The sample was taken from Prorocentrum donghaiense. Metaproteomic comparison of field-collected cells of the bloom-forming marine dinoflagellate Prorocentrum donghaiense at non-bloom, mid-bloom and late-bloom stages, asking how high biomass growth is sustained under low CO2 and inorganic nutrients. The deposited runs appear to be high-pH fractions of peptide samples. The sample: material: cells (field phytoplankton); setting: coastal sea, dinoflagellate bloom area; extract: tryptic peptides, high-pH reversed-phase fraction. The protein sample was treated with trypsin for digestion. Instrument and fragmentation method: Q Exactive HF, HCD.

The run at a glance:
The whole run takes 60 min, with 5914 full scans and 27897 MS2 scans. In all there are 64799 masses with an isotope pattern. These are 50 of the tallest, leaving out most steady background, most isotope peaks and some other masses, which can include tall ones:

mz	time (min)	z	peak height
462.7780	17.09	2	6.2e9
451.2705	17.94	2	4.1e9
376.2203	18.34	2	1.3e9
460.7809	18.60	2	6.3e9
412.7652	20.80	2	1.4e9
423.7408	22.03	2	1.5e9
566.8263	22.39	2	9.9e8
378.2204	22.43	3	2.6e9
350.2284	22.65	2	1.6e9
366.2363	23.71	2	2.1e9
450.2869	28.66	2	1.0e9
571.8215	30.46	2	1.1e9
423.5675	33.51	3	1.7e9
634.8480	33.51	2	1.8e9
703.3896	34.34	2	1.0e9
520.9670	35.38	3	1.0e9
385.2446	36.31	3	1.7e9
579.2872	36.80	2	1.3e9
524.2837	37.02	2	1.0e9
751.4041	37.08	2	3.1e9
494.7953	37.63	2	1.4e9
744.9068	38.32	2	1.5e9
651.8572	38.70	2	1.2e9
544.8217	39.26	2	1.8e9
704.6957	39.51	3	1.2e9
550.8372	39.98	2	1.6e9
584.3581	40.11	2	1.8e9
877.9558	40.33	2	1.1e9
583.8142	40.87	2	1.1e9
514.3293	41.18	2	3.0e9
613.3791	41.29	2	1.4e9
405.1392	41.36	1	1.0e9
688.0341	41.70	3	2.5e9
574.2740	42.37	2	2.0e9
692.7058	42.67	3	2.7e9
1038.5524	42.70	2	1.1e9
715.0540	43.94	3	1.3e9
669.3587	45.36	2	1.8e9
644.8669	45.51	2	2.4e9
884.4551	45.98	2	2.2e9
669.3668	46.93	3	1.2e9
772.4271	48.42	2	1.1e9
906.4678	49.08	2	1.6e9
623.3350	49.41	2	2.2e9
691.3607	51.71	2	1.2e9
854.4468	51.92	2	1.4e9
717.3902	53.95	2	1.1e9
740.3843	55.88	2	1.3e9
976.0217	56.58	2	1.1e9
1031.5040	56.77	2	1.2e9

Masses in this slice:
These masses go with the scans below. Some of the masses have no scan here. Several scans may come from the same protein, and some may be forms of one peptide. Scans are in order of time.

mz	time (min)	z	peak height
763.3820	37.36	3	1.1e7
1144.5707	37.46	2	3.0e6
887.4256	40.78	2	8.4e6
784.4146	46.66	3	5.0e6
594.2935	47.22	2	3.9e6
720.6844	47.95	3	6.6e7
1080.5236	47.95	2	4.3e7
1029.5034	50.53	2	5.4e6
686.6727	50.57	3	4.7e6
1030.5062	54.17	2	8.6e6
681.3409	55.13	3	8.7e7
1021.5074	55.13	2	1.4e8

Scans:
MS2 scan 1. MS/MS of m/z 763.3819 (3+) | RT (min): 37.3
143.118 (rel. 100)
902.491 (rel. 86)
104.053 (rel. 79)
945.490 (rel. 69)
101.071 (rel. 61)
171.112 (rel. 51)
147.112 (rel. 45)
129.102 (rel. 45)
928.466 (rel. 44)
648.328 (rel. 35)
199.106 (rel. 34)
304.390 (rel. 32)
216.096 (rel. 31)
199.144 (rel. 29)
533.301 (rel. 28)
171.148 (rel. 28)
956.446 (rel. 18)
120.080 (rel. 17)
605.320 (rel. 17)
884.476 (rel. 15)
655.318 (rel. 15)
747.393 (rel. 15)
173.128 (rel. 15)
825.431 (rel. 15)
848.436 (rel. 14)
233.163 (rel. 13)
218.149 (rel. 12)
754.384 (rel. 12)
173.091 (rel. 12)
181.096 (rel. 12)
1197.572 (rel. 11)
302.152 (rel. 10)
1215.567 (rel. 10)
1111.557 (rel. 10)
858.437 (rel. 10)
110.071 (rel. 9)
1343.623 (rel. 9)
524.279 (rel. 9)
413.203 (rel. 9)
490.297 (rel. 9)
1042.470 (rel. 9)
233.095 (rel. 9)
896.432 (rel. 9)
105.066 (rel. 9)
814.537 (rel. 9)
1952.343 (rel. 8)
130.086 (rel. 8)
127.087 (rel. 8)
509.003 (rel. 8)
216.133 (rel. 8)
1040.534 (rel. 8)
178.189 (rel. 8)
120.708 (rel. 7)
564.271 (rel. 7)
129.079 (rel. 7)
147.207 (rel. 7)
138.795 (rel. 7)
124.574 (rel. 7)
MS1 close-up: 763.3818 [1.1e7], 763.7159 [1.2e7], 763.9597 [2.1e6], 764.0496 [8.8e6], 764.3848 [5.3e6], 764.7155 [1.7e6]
Candidate: GLMTTIHAMTASQPTVDGASK[Carbamyl]K
Posterior probability: 0.90
Next best: none
Source protein: Glyceraldehyde-3-phosphate dehydrogenase (GAPDH, T2B2L6, Prorocentrum donghaiense)
Matched peaks: 143.118 = a2, 104.053 = imm M, 945.490 = y9, 101.071 = imm Q, 171.112 = b2, 147.112 = y1, 129.102 = y1-H2O, 928.466 = y9-NH3, 648.328 = y6, 199.106 = int PT, 216.096 = int SQ, 533.301 = y5, 956.446 = b9, 747.393 = y7, 825.431 = b8, 848.436 = y8, 754.384 = b7, 173.091 = int TA, 181.096 = int PT-H2O, 1197.572 = b12-H2O, 302.152 = b3, 1215.567 = b12, 110.071 = imm H, 1343.623 = b13, 413.203 = int PTVD, 233.095 = int MT, 130.086 = y1-NH3

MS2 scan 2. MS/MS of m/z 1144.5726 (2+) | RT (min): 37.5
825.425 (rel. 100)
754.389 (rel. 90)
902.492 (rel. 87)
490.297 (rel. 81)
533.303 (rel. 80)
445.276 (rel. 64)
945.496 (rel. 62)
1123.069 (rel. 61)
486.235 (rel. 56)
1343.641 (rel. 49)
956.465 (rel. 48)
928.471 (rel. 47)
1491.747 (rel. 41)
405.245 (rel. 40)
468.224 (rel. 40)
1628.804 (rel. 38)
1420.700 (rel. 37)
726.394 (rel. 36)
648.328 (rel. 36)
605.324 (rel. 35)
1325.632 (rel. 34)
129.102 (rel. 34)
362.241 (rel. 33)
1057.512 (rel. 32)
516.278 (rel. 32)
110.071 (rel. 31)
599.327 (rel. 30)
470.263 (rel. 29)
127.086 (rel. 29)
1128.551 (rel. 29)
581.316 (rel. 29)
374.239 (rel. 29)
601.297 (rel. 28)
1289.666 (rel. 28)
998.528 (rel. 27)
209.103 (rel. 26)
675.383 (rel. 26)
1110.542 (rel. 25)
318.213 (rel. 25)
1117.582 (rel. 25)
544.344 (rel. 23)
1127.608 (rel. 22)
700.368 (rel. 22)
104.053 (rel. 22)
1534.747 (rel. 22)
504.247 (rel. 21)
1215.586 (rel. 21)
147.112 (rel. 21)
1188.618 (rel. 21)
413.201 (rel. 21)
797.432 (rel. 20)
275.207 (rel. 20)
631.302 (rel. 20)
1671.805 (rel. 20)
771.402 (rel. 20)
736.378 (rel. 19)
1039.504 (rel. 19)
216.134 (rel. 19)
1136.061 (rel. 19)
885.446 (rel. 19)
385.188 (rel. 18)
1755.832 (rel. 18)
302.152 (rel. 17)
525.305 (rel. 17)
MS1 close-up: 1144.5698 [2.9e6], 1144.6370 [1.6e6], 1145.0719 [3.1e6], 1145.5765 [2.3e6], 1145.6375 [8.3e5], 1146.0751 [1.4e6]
Same neutral mass as scan 1, in a different charge state and at about the same time. Shared peaks include scan 1's b8, b9, b12, b13, y1, y5, y6 and y9.
Candidate: GLMTTIHAMTASQPTVDGASK[Carbamyl]K
Posterior probability: 0.90
Next best: none
Source protein: Glyceraldehyde-3-phosphate dehydrogenase (GAPDH, T2B2L6, Prorocentrum donghaiense)
Matched peaks: 825.425 = b8, 754.389 = b7, 533.303 = y5, 945.496 = y9, 486.235 = b5-H2O, 1343.641 = b13, 956.465 = b9, 928.471 = y9-NH3, 405.245 = y3, 726.394 = a7, 648.328 = y6, 1325.632 = b13-H2O, 129.102 = y1-H2O, 1057.512 = b10, 516.278 = y5-NH3, 110.071 = imm H, 1128.551 = b11, 209.103 = int HA, 1110.542 = b11-H2O, 318.213 = y2, 104.053 = imm M, 1534.747 = y15, 504.247 = b5, 1215.586 = b12, 147.112 = y1, 413.201 = int PTVD, 797.432 = a8, 631.302 = y6-NH3, 1671.805 = y16, 736.378 = b7-H2O, 1039.504 = b10-H2O, 1136.061 = precursor-NH3++, 385.188 = b4-H2O, 1755.832 = b17, 302.152 = b3

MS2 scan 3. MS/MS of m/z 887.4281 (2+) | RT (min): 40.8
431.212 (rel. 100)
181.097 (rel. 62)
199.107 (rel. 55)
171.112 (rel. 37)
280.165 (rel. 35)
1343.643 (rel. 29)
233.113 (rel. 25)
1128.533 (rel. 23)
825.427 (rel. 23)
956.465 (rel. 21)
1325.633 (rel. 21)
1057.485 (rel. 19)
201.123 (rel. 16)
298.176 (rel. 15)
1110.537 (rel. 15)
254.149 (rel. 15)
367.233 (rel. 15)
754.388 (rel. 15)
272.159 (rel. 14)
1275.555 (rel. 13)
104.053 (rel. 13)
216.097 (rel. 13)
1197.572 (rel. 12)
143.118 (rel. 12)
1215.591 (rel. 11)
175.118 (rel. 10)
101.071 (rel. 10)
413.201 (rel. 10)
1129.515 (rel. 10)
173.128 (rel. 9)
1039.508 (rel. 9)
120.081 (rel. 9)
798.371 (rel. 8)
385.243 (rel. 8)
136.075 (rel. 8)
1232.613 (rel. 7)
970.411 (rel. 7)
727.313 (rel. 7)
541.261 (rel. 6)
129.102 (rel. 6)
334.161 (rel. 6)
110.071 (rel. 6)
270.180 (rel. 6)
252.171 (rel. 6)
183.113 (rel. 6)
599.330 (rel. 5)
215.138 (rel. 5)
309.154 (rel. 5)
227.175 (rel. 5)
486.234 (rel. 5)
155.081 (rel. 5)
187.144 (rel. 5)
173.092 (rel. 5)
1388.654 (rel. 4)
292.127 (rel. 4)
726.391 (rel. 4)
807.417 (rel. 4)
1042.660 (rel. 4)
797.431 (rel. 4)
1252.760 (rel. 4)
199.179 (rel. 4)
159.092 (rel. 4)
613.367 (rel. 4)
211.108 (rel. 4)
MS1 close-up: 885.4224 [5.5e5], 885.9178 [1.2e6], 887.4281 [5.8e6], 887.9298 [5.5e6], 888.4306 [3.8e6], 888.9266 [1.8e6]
Relative to scan 1, this peptide measures about 514.28 Da lighter. Shared peaks include scan 1's b2, b7, b8, b9, b12 and b13. Shifted by that mass: scan 1's y7 to 233.113 (y2 here), y8 to 334.161 (y3 here), y9 to 431.212 (y4 here).
Candidate: GLMTTIHAMTASQPTVD
Posterior probability: 0.90
Next best: GLTMTIHAMTASQPTVD (0.05)
The order of two neighbouring residues is in doubt.
Source protein: Glyceraldehyde-3-phosphate dehydrogenase (GAPDH, T2B2L6, Prorocentrum donghaiense)
Matched peaks, taking the likeliest candidate: 431.212 = y4, 181.097 = int PT-H2O, 199.107 = int PT, 171.112 = b2, 280.165 = int PTV-H2O, 1343.643 = b13, 233.113 = y2, 825.427 = b8, 956.465 = b9, 1325.633 = b13-H2O, 201.123 = int TV, 298.176 = int PTV, 1110.537 = b11-H2O, 754.388 = b7, 104.053 = imm M, 216.097 = int SQ, 1197.572 = b12-H2O, 143.118 = a2, 1215.591 = b12, 101.071 = imm Q, 413.201 = y4-H2O, 173.128 = int TV-CO, 1039.508 = b10-H2O, 541.261 = y5-H2O, 334.161 = y3, 110.071 = imm H, 183.113 = int TV-H2O, 215.138 = int TI, 486.234 = b5-H2O, 155.081 = int TA-H2O, 187.144 = int TI-CO, 173.092 = int TA, 726.391 = a7, 807.417 = b8-H2O, 797.431 = a8

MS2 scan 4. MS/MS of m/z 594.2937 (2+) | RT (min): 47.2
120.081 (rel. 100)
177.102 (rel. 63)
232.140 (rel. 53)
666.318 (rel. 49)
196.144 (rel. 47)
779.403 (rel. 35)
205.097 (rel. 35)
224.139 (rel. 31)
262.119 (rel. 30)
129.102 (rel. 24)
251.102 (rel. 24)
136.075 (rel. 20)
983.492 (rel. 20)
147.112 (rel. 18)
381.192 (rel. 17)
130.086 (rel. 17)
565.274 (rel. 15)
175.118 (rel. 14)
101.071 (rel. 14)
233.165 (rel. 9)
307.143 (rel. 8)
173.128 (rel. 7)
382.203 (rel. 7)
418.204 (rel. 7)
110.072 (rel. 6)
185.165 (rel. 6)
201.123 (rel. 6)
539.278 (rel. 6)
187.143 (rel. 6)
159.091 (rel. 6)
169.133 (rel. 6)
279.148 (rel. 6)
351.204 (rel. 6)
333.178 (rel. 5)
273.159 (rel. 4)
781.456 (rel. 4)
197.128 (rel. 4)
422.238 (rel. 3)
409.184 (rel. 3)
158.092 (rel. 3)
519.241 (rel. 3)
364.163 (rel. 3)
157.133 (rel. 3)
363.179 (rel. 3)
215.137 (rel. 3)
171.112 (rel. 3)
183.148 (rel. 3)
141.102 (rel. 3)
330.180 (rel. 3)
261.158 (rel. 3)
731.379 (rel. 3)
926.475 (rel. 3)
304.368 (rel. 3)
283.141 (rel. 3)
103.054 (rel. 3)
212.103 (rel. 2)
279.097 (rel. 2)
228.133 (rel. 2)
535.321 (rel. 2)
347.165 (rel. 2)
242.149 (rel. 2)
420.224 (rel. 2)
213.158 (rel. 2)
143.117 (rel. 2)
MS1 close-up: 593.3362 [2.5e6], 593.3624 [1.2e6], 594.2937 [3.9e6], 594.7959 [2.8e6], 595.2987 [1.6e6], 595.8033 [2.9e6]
Candidate: GFGFITFADGR
Posterior probability: 0.99
Next best: none
Source protein: CSD domain-containing protein (PCOR1329_LOCUS52050, A0ABN9UXP1, Prorocentrum cordatum)
Matched peaks: 120.081 = imm F, 177.102 = a2, 232.140 = y2, 666.318 = y6, 779.403 = y7, 205.097 = b2, 262.119 = b3, 983.492 = y9, 381.192 = a4, 565.274 = y5, 175.118 = y1, 233.165 = int FI-CO, 418.204 = y4, 187.143 = int IT-CO, 197.128 = int IT-H2O, 409.184 = b4, 158.092 = y1-NH3, 215.137 = int IT, 261.158 = int FI, 926.475 = y8, 283.141 = y5++, 347.165 = y3

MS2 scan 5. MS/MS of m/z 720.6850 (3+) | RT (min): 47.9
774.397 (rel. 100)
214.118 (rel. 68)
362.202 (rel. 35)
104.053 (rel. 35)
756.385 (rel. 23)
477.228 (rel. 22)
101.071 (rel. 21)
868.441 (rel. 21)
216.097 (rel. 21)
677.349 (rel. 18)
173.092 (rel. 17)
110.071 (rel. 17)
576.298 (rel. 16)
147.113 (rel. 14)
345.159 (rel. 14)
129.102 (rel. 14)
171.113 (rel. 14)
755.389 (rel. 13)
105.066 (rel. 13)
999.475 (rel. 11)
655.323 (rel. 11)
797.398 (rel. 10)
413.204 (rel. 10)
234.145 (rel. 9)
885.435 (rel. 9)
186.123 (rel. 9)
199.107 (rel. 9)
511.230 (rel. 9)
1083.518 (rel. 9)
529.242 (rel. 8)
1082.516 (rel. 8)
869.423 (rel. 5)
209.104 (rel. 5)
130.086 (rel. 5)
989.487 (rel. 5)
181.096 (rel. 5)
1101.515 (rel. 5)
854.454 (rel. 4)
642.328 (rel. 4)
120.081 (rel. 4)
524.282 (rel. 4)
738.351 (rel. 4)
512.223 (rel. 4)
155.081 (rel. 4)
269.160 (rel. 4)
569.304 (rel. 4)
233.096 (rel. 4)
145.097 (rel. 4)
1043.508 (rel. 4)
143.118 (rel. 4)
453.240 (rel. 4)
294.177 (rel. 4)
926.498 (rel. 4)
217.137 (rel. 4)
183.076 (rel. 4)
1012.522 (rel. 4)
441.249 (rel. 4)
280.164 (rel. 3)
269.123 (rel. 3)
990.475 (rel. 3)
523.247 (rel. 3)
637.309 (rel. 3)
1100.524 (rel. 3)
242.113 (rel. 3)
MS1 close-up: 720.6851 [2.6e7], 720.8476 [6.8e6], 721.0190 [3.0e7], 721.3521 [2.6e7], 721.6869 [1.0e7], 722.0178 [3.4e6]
Candidate: [Carbamyl]-GLMTTIHAMTASQPTVDGASK
Posterior probability: 0.90
Next best: none
Source protein: Glyceraldehyde-3-phosphate dehydrogenase (GAPDH, T2B2L6, Prorocentrum donghaiense)
Matched peaks: 774.397 = y8, 214.118 = b2, 362.202 = y4, 104.053 = imm M, 756.385 = y8-H2O, 477.228 = y5, 101.071 = imm Q, 868.441 = b8, 216.097 = int SQ, 677.349 = y7, 173.092 = y4-NH3++, 110.071 = imm H, 576.298 = y6, 147.113 = y1, 345.159 = b3, 129.102 = y1-H2O, 171.113 = int PT-CO, 999.475 = b9, 797.398 = b7, 413.204 = int PTVD, 234.145 = y2, 885.435 = y9-NH3, 186.123 = a2, 199.107 = int PT, 1083.518 = b10-H2O iso1, 529.242 = b5-H2O, 1082.516 = b10-H2O, 209.104 = int HA, 130.086 = y1-NH3, 989.487 = y10, 181.096 = int PT-H2O, 642.328 = b6-H2O, 233.096 = int MT, 1043.508 = y11-NH3, 1100.524 = b10

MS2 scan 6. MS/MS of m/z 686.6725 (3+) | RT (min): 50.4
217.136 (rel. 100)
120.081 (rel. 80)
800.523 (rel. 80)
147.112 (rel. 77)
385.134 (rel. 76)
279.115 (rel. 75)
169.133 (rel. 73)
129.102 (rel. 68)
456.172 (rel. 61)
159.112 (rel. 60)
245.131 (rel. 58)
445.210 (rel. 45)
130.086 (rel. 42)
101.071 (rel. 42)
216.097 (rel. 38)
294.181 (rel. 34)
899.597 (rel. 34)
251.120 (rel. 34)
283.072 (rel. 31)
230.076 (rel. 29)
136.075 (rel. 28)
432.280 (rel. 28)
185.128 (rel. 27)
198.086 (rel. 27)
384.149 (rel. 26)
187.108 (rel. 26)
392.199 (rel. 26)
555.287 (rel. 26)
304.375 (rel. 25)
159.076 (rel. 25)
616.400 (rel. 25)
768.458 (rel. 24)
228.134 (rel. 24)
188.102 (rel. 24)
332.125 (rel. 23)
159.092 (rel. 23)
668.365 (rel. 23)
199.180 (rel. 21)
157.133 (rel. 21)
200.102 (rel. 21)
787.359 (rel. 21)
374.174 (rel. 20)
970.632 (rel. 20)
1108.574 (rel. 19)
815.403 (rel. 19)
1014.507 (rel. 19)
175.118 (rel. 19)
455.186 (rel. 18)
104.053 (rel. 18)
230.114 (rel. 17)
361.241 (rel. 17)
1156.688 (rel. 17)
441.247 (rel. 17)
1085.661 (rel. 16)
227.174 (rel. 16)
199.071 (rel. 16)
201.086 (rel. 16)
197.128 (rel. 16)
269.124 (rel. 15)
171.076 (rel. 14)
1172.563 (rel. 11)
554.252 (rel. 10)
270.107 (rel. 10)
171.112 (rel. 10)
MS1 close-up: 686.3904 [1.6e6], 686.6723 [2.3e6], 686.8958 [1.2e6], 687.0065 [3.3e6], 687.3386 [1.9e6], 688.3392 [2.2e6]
Candidate: IMEAINDVSAAQM[Oxidation]LNFFK
Posterior probability: 0.99
Next best: none
Source protein: Uncharacterized protein (PCOR1329_LOCUS36878, A0ABN9T9D8, Prorocentrum cordatum)
Matched peaks: 217.136 = a2, 120.081 = imm F, 147.112 = y1, 129.102 = y1-H2O, 245.131 = b2, 445.210 = b4, 130.086 = y1-NH3, 101.071 = imm Q, 294.181 = y2, 555.287 = y4, 332.125 = int MEA, 668.365 = y5, 787.359 = b7, 374.174 = b3, 1108.574 = y10-CH4SO, 815.403 = y6, 1014.507 = y8, 104.053 = imm M, 230.114 = int SAA, 441.247 = y3, 1172.563 = y10

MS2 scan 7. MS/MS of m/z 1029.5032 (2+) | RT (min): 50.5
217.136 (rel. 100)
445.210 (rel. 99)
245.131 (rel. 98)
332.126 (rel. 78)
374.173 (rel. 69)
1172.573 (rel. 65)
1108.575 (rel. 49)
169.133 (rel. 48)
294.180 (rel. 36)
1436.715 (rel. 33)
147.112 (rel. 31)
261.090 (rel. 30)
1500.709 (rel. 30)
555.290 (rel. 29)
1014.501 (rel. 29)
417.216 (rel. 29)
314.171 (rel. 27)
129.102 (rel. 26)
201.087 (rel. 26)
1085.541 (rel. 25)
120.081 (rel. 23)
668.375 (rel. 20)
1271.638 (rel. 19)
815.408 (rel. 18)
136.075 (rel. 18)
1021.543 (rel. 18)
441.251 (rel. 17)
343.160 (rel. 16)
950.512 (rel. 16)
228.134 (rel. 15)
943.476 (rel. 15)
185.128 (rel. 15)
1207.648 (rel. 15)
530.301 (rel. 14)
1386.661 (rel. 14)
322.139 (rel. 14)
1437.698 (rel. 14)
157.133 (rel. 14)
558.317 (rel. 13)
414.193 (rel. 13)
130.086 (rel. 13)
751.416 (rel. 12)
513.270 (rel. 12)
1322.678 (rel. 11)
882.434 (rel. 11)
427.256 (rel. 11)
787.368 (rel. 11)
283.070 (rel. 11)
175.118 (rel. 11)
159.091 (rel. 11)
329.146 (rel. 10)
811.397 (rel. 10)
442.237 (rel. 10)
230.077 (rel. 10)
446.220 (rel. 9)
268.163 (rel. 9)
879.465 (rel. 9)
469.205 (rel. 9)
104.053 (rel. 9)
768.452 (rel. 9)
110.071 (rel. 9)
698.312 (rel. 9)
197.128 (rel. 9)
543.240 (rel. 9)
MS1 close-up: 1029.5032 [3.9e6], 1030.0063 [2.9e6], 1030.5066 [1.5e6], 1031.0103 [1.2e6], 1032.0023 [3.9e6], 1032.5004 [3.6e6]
Same neutral mass as scan 6, at another charge and at about the same time. Recurring here: scan 6's y1, y2, y3, y4, y5, y6, y8 and y10.
Candidate: IMEAINDVSAAQM[Oxidation]LNFFK
Posterior probability: 0.99
Next best: none
Source protein: Uncharacterized protein (PCOR1329_LOCUS36878, A0ABN9T9D8, Prorocentrum cordatum)
Matched peaks: 217.136 = a2, 445.210 = b4, 245.131 = b2, 332.126 = int MEA, 374.173 = b3, 1172.573 = y10, 1108.575 = y10-CH4SO, 294.180 = y2, 1436.715 = y13-CH4SO, 147.112 = y1, 261.090 = int ME, 1500.709 = y13, 555.290 = y4, 1014.501 = y8, 417.216 = a4, 314.171 = int EAI, 129.102 = y1-H2O, 201.087 = int EA, 1085.541 = y9, 120.081 = imm F, 668.375 = y5, 1271.638 = y11, 815.408 = y6, 1021.543 = y9-CH4SO, 441.251 = y3, 343.160 = int IND, 950.512 = y8-CH4SO, 228.134 = int IN, 943.476 = y7, 185.128 = int AI, 1207.648 = y11-CH4SO, 1386.661 = y12, 157.133 = int AI-CO, 130.086 = y1-NH3, 751.416 = y6-CH4SO, 1322.678 = y12-CH4SO, 787.368 = b7, 329.146 = int NDV, 230.077 = int ND, 879.465 = y7-CH4SO, 104.053 = imm M

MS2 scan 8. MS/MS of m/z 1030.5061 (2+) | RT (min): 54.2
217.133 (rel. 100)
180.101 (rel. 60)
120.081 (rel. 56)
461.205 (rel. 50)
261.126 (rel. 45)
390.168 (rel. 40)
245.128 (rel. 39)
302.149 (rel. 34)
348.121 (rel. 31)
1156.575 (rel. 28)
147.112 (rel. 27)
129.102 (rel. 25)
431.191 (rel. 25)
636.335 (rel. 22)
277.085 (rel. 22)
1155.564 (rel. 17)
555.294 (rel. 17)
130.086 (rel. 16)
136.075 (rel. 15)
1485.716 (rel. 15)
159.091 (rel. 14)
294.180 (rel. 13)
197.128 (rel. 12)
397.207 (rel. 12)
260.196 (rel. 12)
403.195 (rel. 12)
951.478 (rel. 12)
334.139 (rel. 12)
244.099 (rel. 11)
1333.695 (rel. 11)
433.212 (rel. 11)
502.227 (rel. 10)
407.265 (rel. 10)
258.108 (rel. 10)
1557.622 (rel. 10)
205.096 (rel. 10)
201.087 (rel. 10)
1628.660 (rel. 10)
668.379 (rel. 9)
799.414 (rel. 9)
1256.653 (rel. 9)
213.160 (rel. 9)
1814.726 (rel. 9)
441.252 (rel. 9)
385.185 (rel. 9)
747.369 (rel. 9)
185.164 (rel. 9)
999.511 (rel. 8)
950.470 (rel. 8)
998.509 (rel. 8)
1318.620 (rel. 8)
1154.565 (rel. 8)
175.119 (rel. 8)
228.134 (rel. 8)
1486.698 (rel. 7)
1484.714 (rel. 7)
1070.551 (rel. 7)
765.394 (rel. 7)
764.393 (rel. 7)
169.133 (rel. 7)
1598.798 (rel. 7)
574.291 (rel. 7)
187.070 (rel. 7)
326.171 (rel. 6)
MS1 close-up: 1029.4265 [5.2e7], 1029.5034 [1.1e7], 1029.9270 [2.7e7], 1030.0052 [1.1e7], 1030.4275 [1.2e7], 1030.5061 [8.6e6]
Candidate: IM[Oxidation]EAINDVSAAQMLNFFK with an M+2 precursor
Posterior probability: 0.85
Next best: IM[Oxidation]EAIN[Deamidated]DVSAAQMLNFFK with an M+1 precursor (0.15)
Deamidation and a 13C precursor both add about 1 Da.
Source protein: Uncharacterized protein (PCOR1329_LOCUS36878, A0ABN9T9D8, Prorocentrum cordatum)
Matched peaks, taking the likeliest candidate: 120.081 = imm F, 461.205 = b4, 261.126 = b2, 390.168 = b3, 348.121 = int M[Oxidation]EA, 1156.575 = y10, 147.112 = y1, 129.102 = y1-H2O, 555.294 = y4, 130.086 = y1-NH3, 1485.716 = y13 iso1, 294.180 = y2, 197.128 = b2-CH4SO, 397.207 = b4-CH4SO, 433.212 = a4, 668.379 = y5, 799.414 = y6, 441.252 = y3, 999.511 = y8 iso1, 998.509 = y8, 1486.698 = b14-NH3, 1484.714 = y13, 574.291 = b5, 326.171 = b3-CH4SO

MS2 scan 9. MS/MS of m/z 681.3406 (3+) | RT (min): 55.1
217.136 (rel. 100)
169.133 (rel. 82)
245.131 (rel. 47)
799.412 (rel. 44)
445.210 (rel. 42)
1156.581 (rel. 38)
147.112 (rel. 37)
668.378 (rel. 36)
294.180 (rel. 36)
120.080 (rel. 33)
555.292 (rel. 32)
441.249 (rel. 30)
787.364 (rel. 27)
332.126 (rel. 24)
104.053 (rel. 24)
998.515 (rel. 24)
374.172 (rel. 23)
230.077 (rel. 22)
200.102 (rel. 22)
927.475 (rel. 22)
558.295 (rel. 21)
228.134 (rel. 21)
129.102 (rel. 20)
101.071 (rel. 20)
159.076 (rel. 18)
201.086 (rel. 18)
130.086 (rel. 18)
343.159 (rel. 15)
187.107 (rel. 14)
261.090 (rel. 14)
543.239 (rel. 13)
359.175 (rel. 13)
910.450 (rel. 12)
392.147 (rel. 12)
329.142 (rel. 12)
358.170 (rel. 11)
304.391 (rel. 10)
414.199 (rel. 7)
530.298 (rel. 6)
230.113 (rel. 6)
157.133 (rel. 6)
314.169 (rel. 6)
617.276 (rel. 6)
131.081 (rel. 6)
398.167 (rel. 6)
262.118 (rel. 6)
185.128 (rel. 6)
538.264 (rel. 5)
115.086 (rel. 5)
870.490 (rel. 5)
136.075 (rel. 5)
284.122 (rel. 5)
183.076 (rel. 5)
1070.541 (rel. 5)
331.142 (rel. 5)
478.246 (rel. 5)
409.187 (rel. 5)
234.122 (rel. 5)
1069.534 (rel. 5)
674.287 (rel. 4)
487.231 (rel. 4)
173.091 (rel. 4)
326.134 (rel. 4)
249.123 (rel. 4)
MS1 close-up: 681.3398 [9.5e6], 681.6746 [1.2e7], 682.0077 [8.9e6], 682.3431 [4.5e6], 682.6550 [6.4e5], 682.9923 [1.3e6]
Relative to scan 7, the neutral mass is about 15.99 Da lighter. Shared peaks include that scan's b3, b4, b7, y1, y2, y3, y4 and y5. Moved by the same mass: that scan's y6 to 799.412, y7 to 927.475, y8 to 998.515, y9 to 1069.534, y10 to 1156.581.
Candidate: IMEAINDVSAAQMLNFFK
Posterior probability: 0.99
Next best: none
Source protein: Uncharacterized protein (PCOR1329_LOCUS36878, A0ABN9T9D8, Prorocentrum cordatum)
Matched peaks: 217.136 = a2, 245.131 = b2, 799.412 = y6, 445.210 = b4, 1156.581 = y10, 147.112 = y1, 668.378 = y5, 294.180 = y2, 120.080 = imm F, 555.292 = y4, 441.249 = y3, 787.364 = b7, 332.126 = int MEA, 104.053 = imm M, 998.515 = y8, 374.172 = b3, 230.077 = int ND, 200.102 = int AQ, 927.475 = y7, 558.295 = b5, 228.134 = int IN, 129.102 = y1-H2O, 101.071 = imm Q, 159.076 = int SA, 201.086 = int EA, 130.086 = y1-NH3, 343.159 = int IND, 187.107 = int VS, 261.090 = int ME, 359.175 = int MLN, 910.450 = y7-NH3, 329.142 = int NDV, 358.170 = int SAAQ, 414.199 = int AIND, 530.298 = a5, 230.113 = int SAA, 157.133 = int AI-CO, 314.169 = int EAI, 131.081 = int SA-CO, 262.118 = int NF, 185.128 = int AI, 538.264 = y4-NH3, 183.076 = int EA-H2O, 1070.541 = y9 iso1, 331.142 = int AQM, 409.187 = int NFF, 234.122 = int NF-CO, 1069.534 = y9, 487.231 = int QMLN, 173.091 = int EA-CO

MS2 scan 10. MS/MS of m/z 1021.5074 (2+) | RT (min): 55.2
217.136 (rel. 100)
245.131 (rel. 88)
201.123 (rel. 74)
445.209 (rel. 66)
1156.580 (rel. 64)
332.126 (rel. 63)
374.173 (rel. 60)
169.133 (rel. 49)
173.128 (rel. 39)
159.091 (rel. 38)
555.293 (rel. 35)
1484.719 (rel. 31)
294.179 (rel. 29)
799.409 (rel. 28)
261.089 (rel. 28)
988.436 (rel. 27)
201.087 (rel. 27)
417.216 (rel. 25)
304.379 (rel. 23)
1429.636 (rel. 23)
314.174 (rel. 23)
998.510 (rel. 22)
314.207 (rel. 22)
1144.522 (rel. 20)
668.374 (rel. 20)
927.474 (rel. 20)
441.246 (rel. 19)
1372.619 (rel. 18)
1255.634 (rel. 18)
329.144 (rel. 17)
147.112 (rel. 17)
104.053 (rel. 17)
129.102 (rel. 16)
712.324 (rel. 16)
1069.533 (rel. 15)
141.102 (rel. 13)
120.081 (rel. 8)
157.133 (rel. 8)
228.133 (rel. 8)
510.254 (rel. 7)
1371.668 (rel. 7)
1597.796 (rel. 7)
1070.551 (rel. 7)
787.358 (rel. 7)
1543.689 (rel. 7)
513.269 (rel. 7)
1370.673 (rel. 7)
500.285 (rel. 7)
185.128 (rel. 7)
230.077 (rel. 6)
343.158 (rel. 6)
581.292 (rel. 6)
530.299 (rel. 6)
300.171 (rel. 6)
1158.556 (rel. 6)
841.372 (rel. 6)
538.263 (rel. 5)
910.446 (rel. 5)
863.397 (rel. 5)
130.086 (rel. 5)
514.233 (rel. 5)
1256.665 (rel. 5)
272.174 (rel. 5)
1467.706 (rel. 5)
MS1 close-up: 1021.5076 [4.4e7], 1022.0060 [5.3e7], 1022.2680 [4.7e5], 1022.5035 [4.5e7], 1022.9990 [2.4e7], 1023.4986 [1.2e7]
Same neutral mass as scan 9, in a different charge state and at about the same time. Recurring here: scan 9's y3, y4, y5, y6, y7, y8, y9 and y10.
Candidate: IMEAINDVSAAQMLNFFK
Posterior probability: 0.99
Next best: none
Source protein: Uncharacterized protein (PCOR1329_LOCUS36878, A0ABN9T9D8, Prorocentrum cordatum)
Matched peaks: 217.136 = a2, 245.131 = b2, 445.209 = b4, 1156.580 = y10, 332.126 = int MEA, 374.173 = b3, 555.293 = y4, 1484.719 = y13, 294.179 = y2, 799.409 = y6, 261.089 = int ME, 201.087 = int EA, 417.216 = a4, 998.510 = y8, 668.374 = y5, 927.474 = y7, 441.246 = y3, 1255.634 = y11, 329.144 = int NDV, 147.112 = y1, 104.053 = imm M, 129.102 = y1-H2O, 1069.533 = y9, 120.081 = imm F, 157.133 = int AI-CO, 228.133 = int IN, 1371.668 = y12 iso1, 1597.796 = y14, 787.358 = b7, 1370.673 = y12, 185.128 = int AI, 230.077 = int ND, 343.158 = int IND, 538.263 = y4-NH3, 910.446 = y7-NH3, 130.086 = y1-NH3, 1467.706 = y13-NH3

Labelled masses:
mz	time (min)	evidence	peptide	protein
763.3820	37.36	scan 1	GLMTTIHAMTASQPTVDGASK[Carbamyl]K	GAPDH
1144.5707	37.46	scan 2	GLMTTIHAMTASQPTVDGASK[Carbamyl]K	GAPDH
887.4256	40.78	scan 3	GLMTTIHAMTASQPTVD	GAPDH
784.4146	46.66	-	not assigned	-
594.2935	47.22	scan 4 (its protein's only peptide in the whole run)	GFGFITFADGR	CSD domain-containing protein (A0ABN9UXP1) (rests on one peptide)
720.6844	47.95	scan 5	[Carbamyl]-GLMTTIHAMTASQPTVDGASK	GAPDH
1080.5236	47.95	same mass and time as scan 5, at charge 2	[Carbamyl]-GLMTTIHAMTASQPTVDGASK	GAPDH
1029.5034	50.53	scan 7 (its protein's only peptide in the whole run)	IMEAINDVSAAQM[Oxidation]LNFFK	Uncharacterized protein (A0ABN9T9D8) (rests on one peptide)
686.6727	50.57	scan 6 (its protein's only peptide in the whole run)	IMEAINDVSAAQM[Oxidation]LNFFK	Uncharacterized protein (A0ABN9T9D8) (rests on one peptide)
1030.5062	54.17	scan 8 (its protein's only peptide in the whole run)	IM[Oxidation]EAINDVSAAQMLNFFK with an M+2 precursor	Uncharacterized protein (A0ABN9T9D8) (rests on one peptide)
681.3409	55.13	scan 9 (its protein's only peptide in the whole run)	IMEAINDVSAAQMLNFFK	Uncharacterized protein (A0ABN9T9D8) (rests on one peptide)
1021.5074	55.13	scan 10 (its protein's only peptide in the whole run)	IMEAINDVSAAQMLNFFK	Uncharacterized protein (A0ABN9T9D8) (rests on one peptide)

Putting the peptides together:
- Scans 1, 2, 3 and 5: 3 peptides of Glyceraldehyde-3-phosphate dehydrogenase (GAPDH, T2B2L6, Prorocentrum donghaiense). These scans cover residues 153-174 of its 317 residues.